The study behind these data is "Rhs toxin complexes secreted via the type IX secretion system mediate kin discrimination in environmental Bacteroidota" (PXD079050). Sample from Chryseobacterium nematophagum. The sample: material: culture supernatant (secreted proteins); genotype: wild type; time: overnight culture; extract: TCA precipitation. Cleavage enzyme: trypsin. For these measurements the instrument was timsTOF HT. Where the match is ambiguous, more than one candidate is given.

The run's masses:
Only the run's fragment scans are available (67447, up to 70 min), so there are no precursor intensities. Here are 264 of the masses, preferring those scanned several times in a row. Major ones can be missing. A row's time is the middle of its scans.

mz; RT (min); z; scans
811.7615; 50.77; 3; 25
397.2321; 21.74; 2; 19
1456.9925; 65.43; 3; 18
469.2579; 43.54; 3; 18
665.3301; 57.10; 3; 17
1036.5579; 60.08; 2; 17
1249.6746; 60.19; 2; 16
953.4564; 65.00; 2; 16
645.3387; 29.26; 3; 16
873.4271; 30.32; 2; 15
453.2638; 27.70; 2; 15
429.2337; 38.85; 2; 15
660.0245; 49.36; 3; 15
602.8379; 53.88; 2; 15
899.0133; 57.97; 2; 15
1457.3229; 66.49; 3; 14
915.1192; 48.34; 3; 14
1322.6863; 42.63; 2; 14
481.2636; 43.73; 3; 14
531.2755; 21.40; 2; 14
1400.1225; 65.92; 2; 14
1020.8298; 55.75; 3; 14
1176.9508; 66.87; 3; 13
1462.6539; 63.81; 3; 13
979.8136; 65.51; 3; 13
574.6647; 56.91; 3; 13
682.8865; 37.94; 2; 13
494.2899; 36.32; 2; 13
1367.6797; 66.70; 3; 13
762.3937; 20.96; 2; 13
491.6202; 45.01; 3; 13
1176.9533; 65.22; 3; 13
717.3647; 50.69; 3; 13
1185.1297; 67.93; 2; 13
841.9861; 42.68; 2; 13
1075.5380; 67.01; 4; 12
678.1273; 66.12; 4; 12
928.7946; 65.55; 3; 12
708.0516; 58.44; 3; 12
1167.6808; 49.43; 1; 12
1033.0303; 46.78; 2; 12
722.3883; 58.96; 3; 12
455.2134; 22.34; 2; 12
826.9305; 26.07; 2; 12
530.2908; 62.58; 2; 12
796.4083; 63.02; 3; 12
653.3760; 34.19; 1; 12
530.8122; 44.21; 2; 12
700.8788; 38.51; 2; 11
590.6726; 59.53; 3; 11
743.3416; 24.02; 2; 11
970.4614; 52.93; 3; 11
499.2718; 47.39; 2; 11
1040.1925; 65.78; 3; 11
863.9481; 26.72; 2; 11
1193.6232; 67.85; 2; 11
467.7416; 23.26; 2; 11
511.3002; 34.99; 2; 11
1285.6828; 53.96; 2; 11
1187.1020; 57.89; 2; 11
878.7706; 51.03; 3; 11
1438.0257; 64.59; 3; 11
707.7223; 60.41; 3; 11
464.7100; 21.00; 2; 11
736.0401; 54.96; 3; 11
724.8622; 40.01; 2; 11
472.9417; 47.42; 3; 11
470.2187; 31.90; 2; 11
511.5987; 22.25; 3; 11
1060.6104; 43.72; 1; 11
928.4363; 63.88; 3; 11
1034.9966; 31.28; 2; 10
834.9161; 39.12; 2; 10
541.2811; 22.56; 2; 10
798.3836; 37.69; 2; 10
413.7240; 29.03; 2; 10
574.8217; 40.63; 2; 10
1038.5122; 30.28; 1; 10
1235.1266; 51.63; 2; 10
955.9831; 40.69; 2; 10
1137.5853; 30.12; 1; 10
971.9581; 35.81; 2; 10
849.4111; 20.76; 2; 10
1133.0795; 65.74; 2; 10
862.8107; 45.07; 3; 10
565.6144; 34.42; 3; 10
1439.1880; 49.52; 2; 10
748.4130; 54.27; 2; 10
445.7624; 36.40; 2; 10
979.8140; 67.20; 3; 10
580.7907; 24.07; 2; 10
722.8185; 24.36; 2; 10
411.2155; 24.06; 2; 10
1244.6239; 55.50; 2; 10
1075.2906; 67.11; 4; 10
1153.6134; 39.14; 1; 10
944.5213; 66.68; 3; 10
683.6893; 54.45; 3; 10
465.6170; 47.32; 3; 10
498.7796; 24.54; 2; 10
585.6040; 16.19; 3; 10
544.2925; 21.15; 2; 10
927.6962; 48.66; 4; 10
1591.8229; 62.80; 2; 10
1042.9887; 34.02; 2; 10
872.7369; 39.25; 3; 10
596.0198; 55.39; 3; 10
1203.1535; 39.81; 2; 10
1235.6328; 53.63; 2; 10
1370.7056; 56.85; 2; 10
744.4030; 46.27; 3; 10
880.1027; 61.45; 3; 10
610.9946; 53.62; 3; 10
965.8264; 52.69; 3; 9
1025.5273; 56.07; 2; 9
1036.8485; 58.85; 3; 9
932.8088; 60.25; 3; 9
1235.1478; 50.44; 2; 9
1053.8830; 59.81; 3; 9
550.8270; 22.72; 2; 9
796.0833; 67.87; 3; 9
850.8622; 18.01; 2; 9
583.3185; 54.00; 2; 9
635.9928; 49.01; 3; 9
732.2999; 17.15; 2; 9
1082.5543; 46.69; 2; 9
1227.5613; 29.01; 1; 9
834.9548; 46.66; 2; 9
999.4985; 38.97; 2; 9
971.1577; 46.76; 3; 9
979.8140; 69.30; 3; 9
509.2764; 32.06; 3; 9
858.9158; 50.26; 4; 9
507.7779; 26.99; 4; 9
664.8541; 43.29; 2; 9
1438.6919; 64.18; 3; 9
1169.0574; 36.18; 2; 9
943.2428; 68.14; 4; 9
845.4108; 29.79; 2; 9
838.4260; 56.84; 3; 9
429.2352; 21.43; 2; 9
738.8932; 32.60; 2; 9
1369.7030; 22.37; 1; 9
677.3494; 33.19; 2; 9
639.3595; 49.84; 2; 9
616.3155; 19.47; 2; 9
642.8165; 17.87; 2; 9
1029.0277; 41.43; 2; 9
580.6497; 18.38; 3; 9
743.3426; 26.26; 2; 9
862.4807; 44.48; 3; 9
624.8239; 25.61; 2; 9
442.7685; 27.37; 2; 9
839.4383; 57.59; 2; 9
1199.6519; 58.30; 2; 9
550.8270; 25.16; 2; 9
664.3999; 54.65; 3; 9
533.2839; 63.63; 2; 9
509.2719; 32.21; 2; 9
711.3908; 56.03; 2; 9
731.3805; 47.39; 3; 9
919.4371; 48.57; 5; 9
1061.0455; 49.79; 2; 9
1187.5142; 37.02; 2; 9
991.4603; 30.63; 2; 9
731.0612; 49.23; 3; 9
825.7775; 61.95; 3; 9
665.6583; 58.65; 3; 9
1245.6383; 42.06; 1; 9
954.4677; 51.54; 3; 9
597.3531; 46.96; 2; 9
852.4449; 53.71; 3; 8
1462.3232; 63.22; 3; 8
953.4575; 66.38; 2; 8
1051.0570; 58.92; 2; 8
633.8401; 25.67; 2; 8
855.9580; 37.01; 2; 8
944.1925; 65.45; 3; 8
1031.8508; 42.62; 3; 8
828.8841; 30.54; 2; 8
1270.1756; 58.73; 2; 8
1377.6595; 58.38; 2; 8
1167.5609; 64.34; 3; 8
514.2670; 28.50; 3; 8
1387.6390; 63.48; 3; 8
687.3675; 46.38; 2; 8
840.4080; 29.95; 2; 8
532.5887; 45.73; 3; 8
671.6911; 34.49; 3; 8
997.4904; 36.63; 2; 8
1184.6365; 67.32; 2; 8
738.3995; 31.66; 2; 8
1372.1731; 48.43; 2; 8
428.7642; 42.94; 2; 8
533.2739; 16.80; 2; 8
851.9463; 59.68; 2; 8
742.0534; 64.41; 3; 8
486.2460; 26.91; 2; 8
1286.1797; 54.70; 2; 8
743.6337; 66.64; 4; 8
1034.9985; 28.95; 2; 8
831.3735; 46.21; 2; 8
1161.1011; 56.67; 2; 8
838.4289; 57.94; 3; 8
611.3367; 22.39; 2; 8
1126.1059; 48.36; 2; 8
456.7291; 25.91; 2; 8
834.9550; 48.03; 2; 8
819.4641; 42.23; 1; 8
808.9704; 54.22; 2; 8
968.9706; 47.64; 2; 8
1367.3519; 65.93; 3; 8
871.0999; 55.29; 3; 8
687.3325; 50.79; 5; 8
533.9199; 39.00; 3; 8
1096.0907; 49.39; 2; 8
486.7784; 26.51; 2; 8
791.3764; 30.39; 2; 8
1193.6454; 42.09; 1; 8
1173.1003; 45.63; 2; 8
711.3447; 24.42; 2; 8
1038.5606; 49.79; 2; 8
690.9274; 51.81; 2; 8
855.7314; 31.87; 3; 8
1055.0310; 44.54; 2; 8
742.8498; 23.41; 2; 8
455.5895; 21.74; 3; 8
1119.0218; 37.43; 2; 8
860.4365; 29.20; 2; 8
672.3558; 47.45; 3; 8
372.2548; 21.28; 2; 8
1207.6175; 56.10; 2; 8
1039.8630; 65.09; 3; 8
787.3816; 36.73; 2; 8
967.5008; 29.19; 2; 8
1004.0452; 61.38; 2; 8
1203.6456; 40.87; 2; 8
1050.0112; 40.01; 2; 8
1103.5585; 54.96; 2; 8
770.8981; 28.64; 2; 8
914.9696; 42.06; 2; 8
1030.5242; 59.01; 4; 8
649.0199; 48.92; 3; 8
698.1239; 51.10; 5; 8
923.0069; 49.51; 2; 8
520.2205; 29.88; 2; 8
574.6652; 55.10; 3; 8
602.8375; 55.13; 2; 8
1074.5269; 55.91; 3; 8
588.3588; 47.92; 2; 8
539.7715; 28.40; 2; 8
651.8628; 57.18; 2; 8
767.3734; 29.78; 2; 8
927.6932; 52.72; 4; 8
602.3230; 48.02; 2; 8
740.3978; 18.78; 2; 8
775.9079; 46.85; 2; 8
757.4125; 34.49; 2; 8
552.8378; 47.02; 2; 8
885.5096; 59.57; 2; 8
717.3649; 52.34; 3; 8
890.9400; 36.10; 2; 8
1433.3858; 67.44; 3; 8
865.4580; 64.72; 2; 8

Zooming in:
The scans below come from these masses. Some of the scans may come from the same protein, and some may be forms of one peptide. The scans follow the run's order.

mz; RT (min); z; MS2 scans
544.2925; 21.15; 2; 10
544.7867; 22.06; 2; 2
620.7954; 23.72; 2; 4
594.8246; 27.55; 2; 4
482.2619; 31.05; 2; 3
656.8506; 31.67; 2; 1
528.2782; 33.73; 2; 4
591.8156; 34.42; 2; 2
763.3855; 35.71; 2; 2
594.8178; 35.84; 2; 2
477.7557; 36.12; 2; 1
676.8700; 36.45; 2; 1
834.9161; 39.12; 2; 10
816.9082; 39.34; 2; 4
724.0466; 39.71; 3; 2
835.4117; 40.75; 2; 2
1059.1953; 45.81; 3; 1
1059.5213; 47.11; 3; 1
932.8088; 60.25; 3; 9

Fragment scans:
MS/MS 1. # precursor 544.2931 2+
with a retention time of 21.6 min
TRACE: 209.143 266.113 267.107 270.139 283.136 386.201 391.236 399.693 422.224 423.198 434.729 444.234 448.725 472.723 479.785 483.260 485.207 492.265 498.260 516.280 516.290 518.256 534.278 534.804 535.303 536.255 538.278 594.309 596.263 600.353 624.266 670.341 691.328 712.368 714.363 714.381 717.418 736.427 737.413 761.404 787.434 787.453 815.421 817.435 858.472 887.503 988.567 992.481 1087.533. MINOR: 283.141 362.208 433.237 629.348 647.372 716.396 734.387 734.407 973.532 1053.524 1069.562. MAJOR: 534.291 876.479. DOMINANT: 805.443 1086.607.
Peak identities: 362.208: y3, 433.237: y4, 534.291: y5, 647.372: y6, 734.407: y7, 805.443: y8, 876.479: y9, 973.532: y10, 283.141: b3, 516.280: y5-H2O, 716.396: y7-H2O, 787.434: y8-H2O, 858.472: y9-H2O, 266.113: b3-NH3, 423.198: b5-H2O
Candidate sequences:
1. NPAASITASQK 0.99

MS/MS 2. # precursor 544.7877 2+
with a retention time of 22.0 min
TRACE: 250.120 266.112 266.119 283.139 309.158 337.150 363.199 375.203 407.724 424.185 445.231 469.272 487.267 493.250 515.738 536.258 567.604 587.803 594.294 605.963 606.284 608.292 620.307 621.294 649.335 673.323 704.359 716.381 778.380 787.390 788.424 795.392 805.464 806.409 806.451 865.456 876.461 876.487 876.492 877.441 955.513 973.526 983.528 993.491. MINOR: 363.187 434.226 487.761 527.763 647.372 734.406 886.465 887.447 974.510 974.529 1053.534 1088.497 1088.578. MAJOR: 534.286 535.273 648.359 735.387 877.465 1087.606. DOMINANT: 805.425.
Compared with scan 1, the neutral mass is about 0.99 Da heavier. Shared peaks include scan 1's b3. Shifted by that mass: that scan's y3 to 363.187, y4 to 434.226, y5 to 535.273, y6 to 648.359, y7 to 735.387.
Peak identities: 363.187: y3, 434.226: y4, 535.273: y5, 648.359: y6, 735.387: y7, 877.465: y9, 974.510: y10, 487.761: y10²⁺, 283.139: b3, 788.424: y8-H2O, 266.112: b3-NH3, 337.150: b4-NH3, 424.185: b5-NH3, 795.392: b9-H2O
Candidate sequences:
1. NPAASITASQ(deam)K 0.98

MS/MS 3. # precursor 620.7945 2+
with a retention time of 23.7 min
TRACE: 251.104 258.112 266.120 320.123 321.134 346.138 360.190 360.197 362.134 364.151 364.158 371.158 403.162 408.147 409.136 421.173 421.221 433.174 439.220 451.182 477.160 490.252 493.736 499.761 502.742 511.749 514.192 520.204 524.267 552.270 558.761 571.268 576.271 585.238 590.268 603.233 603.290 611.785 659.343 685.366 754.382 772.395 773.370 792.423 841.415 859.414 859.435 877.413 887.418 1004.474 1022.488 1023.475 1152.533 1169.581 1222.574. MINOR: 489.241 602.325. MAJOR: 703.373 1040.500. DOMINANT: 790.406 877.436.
Peak identities: 360.197: y3, 489.241: y4, 602.325: y5, 703.373: y6, 790.406: y7, 877.436: y8, 439.220: y8²⁺, 1040.500: y9, 364.151: b3, 451.182: b4, 685.366: y6-H2O, 772.395: y7-H2O, 1022.488: y9-H2O, 1023.475: y9-NH3, 511.749: y9-H2O²⁺, 576.271: y10-H2O²⁺, 346.138: b3-H2O, 433.174: b4-H2O, 520.204: b5-H2O, 611.785: precursor-H2O²⁺, 251.104: internal YS
Candidate sequences:
1. AEYSSTLQ(deam)NAR 0.98

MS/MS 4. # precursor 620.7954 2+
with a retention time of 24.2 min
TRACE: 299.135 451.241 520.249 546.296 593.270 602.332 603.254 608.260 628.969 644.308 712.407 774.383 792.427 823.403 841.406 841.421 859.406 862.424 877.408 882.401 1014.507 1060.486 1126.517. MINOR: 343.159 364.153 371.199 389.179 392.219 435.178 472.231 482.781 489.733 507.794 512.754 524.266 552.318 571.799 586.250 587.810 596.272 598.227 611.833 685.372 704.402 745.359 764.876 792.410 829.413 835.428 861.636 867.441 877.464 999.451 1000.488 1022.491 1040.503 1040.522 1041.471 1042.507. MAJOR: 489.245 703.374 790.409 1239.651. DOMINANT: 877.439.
The same precursor as scan 3 and at about the same time. Shared peaks include scan 3's b3, y4, y5, y6, y7, y8 and y9.
Peak identities: 489.245: y4, 602.332: y5, 703.374: y6, 790.409: y7, 877.439: y8, 1040.503: y9, 364.153: b3, 685.372: y6-H2O, 1022.491: y9-H2O
Candidate sequences:
1. AEYSSTLQ(deam)NAR 0.75
2. AEYSSTLQN(deam)AR 0.20
The peaks do not settle the modification site.

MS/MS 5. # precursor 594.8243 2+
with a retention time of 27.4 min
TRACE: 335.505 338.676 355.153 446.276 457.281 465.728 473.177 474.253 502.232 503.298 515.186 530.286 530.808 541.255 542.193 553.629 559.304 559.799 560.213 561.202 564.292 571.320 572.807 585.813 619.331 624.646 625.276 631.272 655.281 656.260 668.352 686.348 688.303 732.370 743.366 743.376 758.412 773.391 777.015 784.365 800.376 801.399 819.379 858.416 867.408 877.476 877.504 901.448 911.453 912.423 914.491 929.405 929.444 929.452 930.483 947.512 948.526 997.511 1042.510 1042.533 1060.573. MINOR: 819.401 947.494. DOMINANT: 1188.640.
Peak identities: 446.276: y3, 503.298: y4, 732.370: y6, 819.401: y7, 947.494: y8, 474.253: y8²⁺, 1060.573: y9, 559.304: y10²⁺, 457.281: b5, 571.320: b6, 686.348: b7, 743.366: b8, 929.444: b9, 1042.533: b10, 801.399: y7-H2O, 912.423: b9-NH3, 901.448: a9, 585.813: precursor-H2O²⁺, 1188.640: precursor, 473.177: internal NDGW
Candidate sequences:
1. AGLKSNDGWIK 0.99

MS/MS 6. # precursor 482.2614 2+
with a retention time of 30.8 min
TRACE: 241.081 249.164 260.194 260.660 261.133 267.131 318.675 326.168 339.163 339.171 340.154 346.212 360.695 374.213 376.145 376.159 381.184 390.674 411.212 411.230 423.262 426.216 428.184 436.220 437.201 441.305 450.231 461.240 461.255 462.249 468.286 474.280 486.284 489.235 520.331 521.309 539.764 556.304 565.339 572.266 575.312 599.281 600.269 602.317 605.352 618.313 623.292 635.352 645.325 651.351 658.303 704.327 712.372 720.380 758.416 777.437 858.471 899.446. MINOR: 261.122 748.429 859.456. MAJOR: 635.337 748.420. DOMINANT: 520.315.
Peak identities: 260.194: y2, 423.262: y3, 520.315: y4, 260.660: y4²⁺, 635.337: y5, 748.420: y6, 704.327: b6, 618.313: y5-NH3, 858.471: y7-H2O, 859.456: y7-NH3, 261.122: internal PY, 489.235: internal LDPY
Candidate sequences:
1. SQLDPYIK 0.50
2. SQIDPYIK 0.50
The I/L forms fit the peaks equally well.

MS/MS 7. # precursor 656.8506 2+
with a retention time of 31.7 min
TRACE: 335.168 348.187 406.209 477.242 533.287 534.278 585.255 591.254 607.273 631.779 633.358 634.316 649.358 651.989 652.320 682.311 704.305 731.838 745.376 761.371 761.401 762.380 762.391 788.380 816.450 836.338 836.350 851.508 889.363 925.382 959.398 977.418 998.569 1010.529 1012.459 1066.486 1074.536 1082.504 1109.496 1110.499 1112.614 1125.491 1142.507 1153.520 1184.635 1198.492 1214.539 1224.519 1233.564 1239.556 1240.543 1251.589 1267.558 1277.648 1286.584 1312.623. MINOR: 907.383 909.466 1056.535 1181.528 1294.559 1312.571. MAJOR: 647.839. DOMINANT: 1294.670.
Peak identities: 348.187: y3, 534.278: y5, 633.358: y6, 762.391: y7, 909.466: y8, 1056.535: y9, 1184.635: y10, 745.376: y7-NH3, 533.287: b4-H2O, 761.401: b6-H2O, 762.380: b6-NH3, 647.839: precursor-H2O²⁺
Candidate sequences:
1. QKFFQ(deam)VSVNSK 0.99

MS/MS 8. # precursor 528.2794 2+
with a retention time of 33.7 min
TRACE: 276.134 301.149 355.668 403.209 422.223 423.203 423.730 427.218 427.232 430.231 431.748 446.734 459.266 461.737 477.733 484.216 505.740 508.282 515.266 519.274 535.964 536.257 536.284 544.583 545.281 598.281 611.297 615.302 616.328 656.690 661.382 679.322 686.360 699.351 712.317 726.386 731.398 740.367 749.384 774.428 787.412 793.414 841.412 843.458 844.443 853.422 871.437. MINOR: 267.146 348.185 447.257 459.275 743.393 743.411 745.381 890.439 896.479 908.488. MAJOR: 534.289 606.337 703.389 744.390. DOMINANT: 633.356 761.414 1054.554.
Relative to scan 7, this peptide measures about 257.14 Da lighter. The peaks in common include scan 7's y3, y5 and y6.
Peak identities: 348.185: y3, 447.257: y4, 534.289: y5, 633.356: y6, 761.414: y7, 908.488: y8, 423.203: b3, 430.231: y4-NH3, 616.328: y6-NH3, 743.411: y7-H2O, 744.390: y7-NH3, 267.146: a2, 519.274: precursor-H2O²⁺, 276.134: internal FQ, 301.149: internal SVN
Candidate sequences:
1. FFQVSVNSK 0.99

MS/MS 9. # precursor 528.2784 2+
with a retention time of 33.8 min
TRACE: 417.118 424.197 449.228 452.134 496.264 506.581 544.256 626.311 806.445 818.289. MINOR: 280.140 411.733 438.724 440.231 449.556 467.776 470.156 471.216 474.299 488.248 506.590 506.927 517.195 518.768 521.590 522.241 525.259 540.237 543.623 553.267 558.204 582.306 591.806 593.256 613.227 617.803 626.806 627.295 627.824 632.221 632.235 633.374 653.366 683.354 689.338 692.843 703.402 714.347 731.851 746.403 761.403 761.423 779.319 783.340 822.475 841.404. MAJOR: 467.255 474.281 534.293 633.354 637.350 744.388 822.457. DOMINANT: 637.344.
The same precursor as scan 8 and at about the same time. The peaks in common include that scan's y5, y6 and y7.
Peak identities: 534.293: y5, 633.354: y6, 761.423: y7, 744.388: y7-NH3
Candidate sequences:
1. FFQVSVNSK 0.90

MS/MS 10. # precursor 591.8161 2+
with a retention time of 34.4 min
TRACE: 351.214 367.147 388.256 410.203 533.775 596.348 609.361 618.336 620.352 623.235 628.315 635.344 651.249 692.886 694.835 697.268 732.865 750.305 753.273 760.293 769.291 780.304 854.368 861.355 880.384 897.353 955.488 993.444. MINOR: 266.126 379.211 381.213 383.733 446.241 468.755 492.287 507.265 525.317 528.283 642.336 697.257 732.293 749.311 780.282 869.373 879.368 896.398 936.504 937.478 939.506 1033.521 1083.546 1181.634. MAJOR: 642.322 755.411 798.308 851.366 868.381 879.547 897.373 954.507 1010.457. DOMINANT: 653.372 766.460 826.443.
Peak identities: 381.213: y3, 528.283: y4, 642.322: y5, 755.411: y6, 826.443: y7, 954.507: y8, 1083.546: y9, 937.478: y8-NH3, 410.203: b4-H2O, 446.241: internal ALNF
Candidate sequences:
1. VEQALNFAYK 0.99

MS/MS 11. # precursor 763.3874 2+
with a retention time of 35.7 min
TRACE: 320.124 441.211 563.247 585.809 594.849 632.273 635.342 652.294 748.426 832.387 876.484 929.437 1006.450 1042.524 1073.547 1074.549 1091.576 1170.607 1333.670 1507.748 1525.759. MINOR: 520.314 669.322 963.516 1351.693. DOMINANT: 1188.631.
Peak identities: 520.314: y4, 635.342: y5, 748.426: y6, 876.484: y7, 963.516: y8, 1091.576: y9, 1188.631: y10, 1351.693: y11, 563.247: b5, 1006.450: b9, 1074.549: y9-NH3, 585.809: y10-H2O²⁺, 1333.670: y11-H2O, 320.124: b3-H2O, 632.273: b6-H2O, 1525.759: precursor, 441.211: internal PQSQ, 669.322: internal PQSQID
Candidate sequences:
1. SSYPQSQIDPYIK 0.50
2. SSYPQSQLDPYIK 0.50
The I/L forms fit the peaks equally well.

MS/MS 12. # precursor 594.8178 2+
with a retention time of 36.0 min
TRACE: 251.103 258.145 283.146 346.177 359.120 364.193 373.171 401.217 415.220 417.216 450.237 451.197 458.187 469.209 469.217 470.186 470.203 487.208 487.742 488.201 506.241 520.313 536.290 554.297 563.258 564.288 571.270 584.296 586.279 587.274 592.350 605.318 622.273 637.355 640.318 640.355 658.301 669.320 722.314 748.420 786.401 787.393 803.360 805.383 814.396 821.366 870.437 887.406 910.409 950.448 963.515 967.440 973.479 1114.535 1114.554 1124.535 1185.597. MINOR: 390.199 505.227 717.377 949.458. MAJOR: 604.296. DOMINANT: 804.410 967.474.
Peak identities: 520.313: y4, 748.420: y6, 963.515: y8, 554.297: b5, 669.320: b6
Candidate sequences:
1. PQSQIDPYIK 0.20
2. PQSQLDPYIK 0.20
The I/L forms fit the peaks equally well.

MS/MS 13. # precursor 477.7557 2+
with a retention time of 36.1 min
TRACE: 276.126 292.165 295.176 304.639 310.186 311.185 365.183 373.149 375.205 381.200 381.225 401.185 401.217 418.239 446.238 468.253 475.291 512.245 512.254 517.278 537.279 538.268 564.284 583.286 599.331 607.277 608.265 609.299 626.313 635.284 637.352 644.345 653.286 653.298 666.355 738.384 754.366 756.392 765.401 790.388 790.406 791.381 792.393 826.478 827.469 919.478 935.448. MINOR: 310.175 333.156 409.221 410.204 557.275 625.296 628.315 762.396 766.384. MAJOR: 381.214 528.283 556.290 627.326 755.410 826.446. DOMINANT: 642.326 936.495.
Relative to scan 10, the neutral mass is about 228.12 Da lighter. Shared peaks include that scan's y3, y4, y5, y6 and y7.
Peak identities: 310.175: y2, 381.214: y3, 528.283: y4, 642.326: y5, 755.410: y6, 826.446: y7, 292.165: y2-H2O, 625.296: y5-NH3, 738.384: y6-NH3, 295.176: b3-H2O, 409.221: b4-H2O, 410.204: b4-NH3, 556.290: b5-H2O, 557.275: b5-NH3, 627.326: b6-H2O, 628.315: b6-NH3, 790.388: b7-H2O, 791.381: b7-NH3, 333.156: internal NFA, 375.205: internal LNF, 446.238: internal ALNF
Candidate sequences:
1. QALNFAYK 0.99

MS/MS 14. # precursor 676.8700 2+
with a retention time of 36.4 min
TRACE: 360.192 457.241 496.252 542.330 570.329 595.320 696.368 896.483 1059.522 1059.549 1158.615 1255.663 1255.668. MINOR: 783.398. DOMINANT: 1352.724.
Peak identities: 496.252: y4, 595.320: y5, 696.368: y6, 783.398: y7, 896.483: y8, 1059.549: y9, 1158.615: y10, 1255.668: y11, 457.241: b4, 570.329: b5, 542.330: a5, 1352.724: precursor, 360.192: internal PVY
Candidate sequences:
1. PPVYISTVTYGR 0.99

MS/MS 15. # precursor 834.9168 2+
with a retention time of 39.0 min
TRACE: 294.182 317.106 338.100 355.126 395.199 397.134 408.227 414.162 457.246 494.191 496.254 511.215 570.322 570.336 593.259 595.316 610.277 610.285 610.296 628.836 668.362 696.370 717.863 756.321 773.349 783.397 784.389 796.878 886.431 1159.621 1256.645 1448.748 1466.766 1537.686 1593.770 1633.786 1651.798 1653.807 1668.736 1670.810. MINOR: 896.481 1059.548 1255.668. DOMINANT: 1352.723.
Compared with scan 14, this peptide measures about 316.09 Da heavier. The peaks in common include scan 14's y4, y5, y6, y7, y8, y9 and y11. Shifted by that mass: that scan's b4 to 773.349 (b7 here), b5 to 886.431 (b8 here).
Peak identities: 395.199: y3, 496.254: y4, 595.316: y5, 696.370: y6, 783.397: y7, 896.481: y8, 1059.548: y9, 1255.668: y11, 1352.723: y12, 1466.766: y13, 317.106: b3, 414.162: b4, 511.215: b5, 610.285: b6, 773.349: b7, 886.431: b8, 1448.748: y13-H2O, 397.134: b4-NH3, 494.191: b5-NH3, 593.259: b6-NH3, 756.321: b7-NH3, 294.182: internal PPV, 408.227: internal NPPV, 457.246: internal PPVY
Candidate sequences:
1. SDNPPVYISTVTYGR 0.99

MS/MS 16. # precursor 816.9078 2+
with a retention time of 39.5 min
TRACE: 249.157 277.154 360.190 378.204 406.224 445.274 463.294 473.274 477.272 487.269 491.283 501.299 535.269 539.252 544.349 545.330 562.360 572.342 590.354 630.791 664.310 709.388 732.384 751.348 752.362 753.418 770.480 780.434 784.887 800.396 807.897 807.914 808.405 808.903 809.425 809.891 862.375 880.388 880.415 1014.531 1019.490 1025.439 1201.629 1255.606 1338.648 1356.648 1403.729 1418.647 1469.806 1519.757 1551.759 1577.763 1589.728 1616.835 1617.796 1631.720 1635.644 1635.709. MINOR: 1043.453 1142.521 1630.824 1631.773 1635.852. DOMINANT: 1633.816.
Peak identities: 406.224: y4, 535.269: y5, 664.310: y6, 751.348: y7, 880.388: y8, 1043.453: y9, 1142.521: y10, 1255.606: y11, 1356.648: y12, 277.154: b2, 378.204: b3, 491.283: b4, 590.354: b5, 753.418: b6, 862.375: y8-H2O, 1025.439: y9-H2O, 1338.648: y12-H2O, 360.190: b3-H2O, 473.274: b4-H2O, 572.342: b5-H2O, 249.157: a2, 463.294: a4, 562.360: a5, 807.897: precursor-H2O²⁺, 477.272: internal YTLV
Candidate sequences:
1. LYTLVYESEESATK 0.99

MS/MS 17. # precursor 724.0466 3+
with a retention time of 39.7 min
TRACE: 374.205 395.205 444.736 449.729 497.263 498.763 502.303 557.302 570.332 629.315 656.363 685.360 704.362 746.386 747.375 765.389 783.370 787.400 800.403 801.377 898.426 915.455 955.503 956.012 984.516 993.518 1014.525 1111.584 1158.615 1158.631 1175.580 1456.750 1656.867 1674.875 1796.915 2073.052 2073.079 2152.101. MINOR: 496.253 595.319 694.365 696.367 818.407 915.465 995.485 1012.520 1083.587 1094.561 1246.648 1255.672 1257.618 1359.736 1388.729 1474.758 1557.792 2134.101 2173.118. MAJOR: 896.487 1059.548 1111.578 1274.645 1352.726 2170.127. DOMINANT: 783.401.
Relative to scan 15, this peptide measures about 501.30 Da heavier. The peaks in common include that scan's y4, y5, y6, y7, y8, y9, y11 and y12. Shifted by that mass: that scan's b3 to 818.407 (b7 here), b4 to 915.455 (b8 here), b5 to 1012.520 (b9 here), b6 to 1111.578 (b10 here), b7 to 1274.645 (b11 here).
Peak identities: 395.205: y3, 496.253: y4, 595.319: y5, 696.367: y6, 783.401: y7, 896.487: y8, 1059.548: y9, 1158.615: y10, 1255.672: y11, 1352.726: y12, 1796.915: y16, 955.503: y17²⁺, 2073.052: y18, 374.205: b3, 502.303: b4, 704.362: b6, 818.407: b7, 915.455: b8, 1012.520: b9, 1111.578: b10, 1274.645: b11, 694.365: b12²⁺, 1474.758: b13, 1674.875: b15, 765.389: y7-H2O, 800.403: b7-H2O, 801.377: b7-NH3, 898.426: b8-NH3, 995.485: b9-NH3, 1094.561: b10-NH3, 1257.618: b11-NH3, 629.315: b11-NH3²⁺, 685.360: b12-H2O²⁺, 1456.750: b13-H2O, 1557.792: b14-H2O, 1656.867: b15-H2O, 984.516: a9, 1083.587: a10, 1246.648: a11, 2170.127: precursor, 570.332: internal PPVYI, 956.012: y17²⁺+i
Candidate sequences:
1. PYIKSDNPPVYISTVTYGR 0.99

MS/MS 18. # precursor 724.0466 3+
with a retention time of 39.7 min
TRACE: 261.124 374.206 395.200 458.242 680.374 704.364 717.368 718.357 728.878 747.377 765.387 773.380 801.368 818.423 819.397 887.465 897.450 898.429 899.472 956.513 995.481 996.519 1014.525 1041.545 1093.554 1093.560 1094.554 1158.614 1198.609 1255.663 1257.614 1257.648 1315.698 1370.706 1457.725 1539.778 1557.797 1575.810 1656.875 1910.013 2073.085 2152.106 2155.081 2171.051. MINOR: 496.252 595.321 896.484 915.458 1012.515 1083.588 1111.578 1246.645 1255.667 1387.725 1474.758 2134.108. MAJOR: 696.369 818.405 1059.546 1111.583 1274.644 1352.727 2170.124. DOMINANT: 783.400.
Same precursor as scan 17 and at about the same time. Recurring here: scan 17's y5, y6, y7, y8, y9, y10, y11 and y12.
Peak identities: 395.200: y3, 496.252: y4, 595.321: y5, 696.369: y6, 783.400: y7, 896.484: y8, 1059.546: y9, 1158.614: y10, 1255.667: y11, 1352.727: y12, 1910.013: y17, 261.124: b2, 374.206: b3, 704.364: b6, 818.405: b7, 915.458: b8, 1012.515: b9, 1111.578: b10, 1274.644: b11, 1387.725: b12, 1474.758: b13, 1575.810: b14, 765.387: y7-H2O, 1041.545: y9-H2O, 897.450: b8-H2O, 898.429: b8-NH3, 995.481: b9-NH3, 1093.560: b10-H2O, 1094.554: b10-NH3, 1257.614: b11-NH3, 1370.706: b12-NH3, 1457.725: b13-NH3, 728.878: b13-H2O²⁺, 1557.797: b14-H2O, 1656.875: b15-H2O, 887.465: a8, 1083.588: a10, 1246.645: a11, 2170.124: precursor
Candidate sequences:
1. PYIKSDNPPVYISTVTYGR 0.99

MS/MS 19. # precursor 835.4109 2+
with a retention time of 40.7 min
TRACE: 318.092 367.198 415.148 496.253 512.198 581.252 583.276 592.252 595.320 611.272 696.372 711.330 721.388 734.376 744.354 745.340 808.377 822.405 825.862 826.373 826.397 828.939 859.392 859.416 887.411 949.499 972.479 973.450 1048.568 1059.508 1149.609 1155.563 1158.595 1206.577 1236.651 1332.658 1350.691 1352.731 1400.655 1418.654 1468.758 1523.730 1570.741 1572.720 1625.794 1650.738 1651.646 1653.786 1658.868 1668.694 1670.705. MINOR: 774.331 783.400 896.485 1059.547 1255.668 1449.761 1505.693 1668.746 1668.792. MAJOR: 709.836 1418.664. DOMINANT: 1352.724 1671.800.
Compared with scan 15, the neutral mass is about 0.99 Da heavier. The peaks in common include scan 15's y4, y5, y6, y7, y8, y9, y11 and y12. Shifted by that mass: that scan's b3 to 318.092, b4 to 415.148, b5 to 512.198, b6 to 611.272, b7 to 774.331.
Peak identities: 496.253: y4, 595.320: y5, 696.372: y6, 783.400: y7, 896.485: y8, 1059.547: y9, 1255.668: y11, 1352.724: y12, 734.376: y13²⁺, 318.092: b3, 415.148: b4, 512.198: b5, 611.272: b6, 774.331: b7, 887.411: b8, 583.276: a6, 859.416: a8, 826.397: precursor-H2O²⁺
Candidate sequences:
1. SDN(deam)PPVYISTVTYGR 0.98

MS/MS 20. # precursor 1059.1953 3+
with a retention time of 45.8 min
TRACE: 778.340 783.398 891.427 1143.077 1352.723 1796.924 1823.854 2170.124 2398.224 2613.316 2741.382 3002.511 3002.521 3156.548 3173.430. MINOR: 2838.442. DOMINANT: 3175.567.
Peak identities: 783.398: y7, 1352.723: y12, 1796.924: y16, 2170.124: y19, 1143.077: y20²⁺, 2398.224: y21, 2613.316: y23, 2741.382: y24, 2838.442: y25, 778.340: b7, 891.427: b8, 1823.854: b16, 3175.567: precursor
Candidate sequences:
1. SSYPQSQLDPYIKSDNPPVYISTVTYGR 0.45
2. SSYPQSQIDPYIKSDNPPVYISTVTYGR 0.45
The I/L forms fit the peaks equally well.

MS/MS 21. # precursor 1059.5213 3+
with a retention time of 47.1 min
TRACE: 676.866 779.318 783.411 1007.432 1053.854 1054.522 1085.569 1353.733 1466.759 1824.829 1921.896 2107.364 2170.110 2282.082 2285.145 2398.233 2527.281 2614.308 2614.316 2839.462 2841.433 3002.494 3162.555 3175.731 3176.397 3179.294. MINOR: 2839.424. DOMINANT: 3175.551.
Peak identities: 783.411: y7, 676.866: y12²⁺, 1466.759: y13, 2170.110: y19, 1085.569: y19²⁺, 2285.145: y20, 2398.233: y21, 2527.281: y22, 2614.308: y23, 2839.424: y25, 3002.494: y26, 779.318: b7, 1007.432: b9, 1824.829: b16, 1921.896: b17, 1053.854: precursor-NH3³⁺
Candidate sequences:
1. SSYPQSQ(deam)LDPYIKSDNPPVYISTVTYGR 0.40
2. SSYPQSQ(deam)IDPYIKSDNPPVYISTVTYGR 0.40
3. SSYPQ(deam)SQLDPYIKSDNPPVYISTVTYGR 0.05

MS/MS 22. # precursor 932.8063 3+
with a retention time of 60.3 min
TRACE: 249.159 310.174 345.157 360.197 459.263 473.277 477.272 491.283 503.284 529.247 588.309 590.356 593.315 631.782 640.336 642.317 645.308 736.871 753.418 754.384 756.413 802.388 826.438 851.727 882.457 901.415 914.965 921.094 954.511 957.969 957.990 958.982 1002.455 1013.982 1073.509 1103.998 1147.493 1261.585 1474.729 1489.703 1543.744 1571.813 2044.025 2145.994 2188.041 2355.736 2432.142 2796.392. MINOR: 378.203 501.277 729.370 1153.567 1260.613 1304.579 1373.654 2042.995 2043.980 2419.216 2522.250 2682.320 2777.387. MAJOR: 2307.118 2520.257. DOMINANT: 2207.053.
Against scan 16, this peptide measures about 1163.60 Da heavier. The peaks in common include scan 16's b3, b4, b5 and b6. Shifted by that mass: that scan's y8 to 2043.980 (y18 here), y9 to 2207.053 (y19 here), y11 to 2419.216 (y21 here), y12 to 2520.257 (y22 here).
Peak identities: 310.174: y2, 642.317: y5, 826.438: y7, 954.511: y8, 957.969: y17²⁺, 2043.980: y18, 2207.053: y19, 1153.567: y20²⁺, 2419.216: y21, 2520.257: y22, 1260.613: y22²⁺, 378.203: b3, 491.283: b4, 590.356: b5, 753.418: b6, 882.457: b7, 1013.982: y18-NH3²⁺, 360.197: b3-H2O, 473.277: b4-H2O, 249.159: a2, 2796.392: precursor, 477.272: internal YTLV
Candidate sequences:
1. LYTLVYESEESATKVEQALNFAYK 0.90
Likely co-fragmented peptide: NMVTGAAQM(ox)DGAILVC(cam)AATDGPMPQTR/3 at m/z 931.43, with 345.157: b3, 501.277: y4, 729.370: y6, 901.415: y8, 1073.509: y10

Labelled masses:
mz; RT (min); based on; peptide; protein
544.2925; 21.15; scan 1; NPAASITASQK; Streptolysin O (A0A3M7LGB3)
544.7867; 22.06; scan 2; NPAASITASQ(deam)K; Streptolysin O (A0A3M7LGB3)
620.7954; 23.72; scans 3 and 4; AEYSSTLQ(deam)NAR; Streptolysin O (A0A3M7LGB3)
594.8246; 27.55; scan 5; AGLKSNDGWIK; Streptolysin O (A0A3M7LGB3)
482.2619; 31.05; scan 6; SQLDPYIK (I or L uncertain); Streptolysin O (A0A3M7LGB3)
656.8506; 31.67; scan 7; QKFFQ(deam)VSVNSK; Streptolysin O (A0A3M7LGB3)
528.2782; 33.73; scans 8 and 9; FFQVSVNSK; Streptolysin O (A0A3M7LGB3)
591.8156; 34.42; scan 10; VEQALNFAYK; Streptolysin O (A0A3M7LGB3)
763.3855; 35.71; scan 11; SSYPQSQIDPYIK (I or L uncertain); Streptolysin O (A0A3M7LGB3)
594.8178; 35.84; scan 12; PQSQIDPYIK (only a guess); Streptolysin O (A0A3M7LGB3), if the peptide is right
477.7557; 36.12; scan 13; QALNFAYK; Streptolysin O (A0A3M7LGB3)
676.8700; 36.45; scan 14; PPVYISTVTYGR; Streptolysin O (A0A3M7LGB3)
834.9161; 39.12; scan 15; SDNPPVYISTVTYGR; Streptolysin O (A0A3M7LGB3)
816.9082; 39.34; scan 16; LYTLVYESEESATK; Streptolysin O (A0A3M7LGB3)
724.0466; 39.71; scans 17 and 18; PYIKSDNPPVYISTVTYGR; Streptolysin O (A0A3M7LGB3)
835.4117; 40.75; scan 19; SDN(deam)PPVYISTVTYGR; Streptolysin O (A0A3M7LGB3)
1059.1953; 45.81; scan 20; SSYPQSQLDPYIKSDNPPVYISTVTYGR (I or L uncertain); Streptolysin O (A0A3M7LGB3)
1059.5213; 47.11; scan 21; SSYPQSQ(deam)LDPYIKSDNPPVYISTVTYGR (site uncertain); Streptolysin O (A0A3M7LGB3)
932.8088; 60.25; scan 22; LYTLVYESEESATKVEQALNFAYK; Streptolysin O (A0A3M7LGB3)

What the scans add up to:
- Scans 1, 2, 3, 4, 5, 6, 7, 8, 9, 10, 11, 13, 14, 15, 16, 17, 18, 19, 20, 21 and 22: 15 peptides of Streptolysin O (D1632_04105, A0A3M7LGB3). These scans cover residues 219-314 of its 531 residues. Scan 12 may belong here too.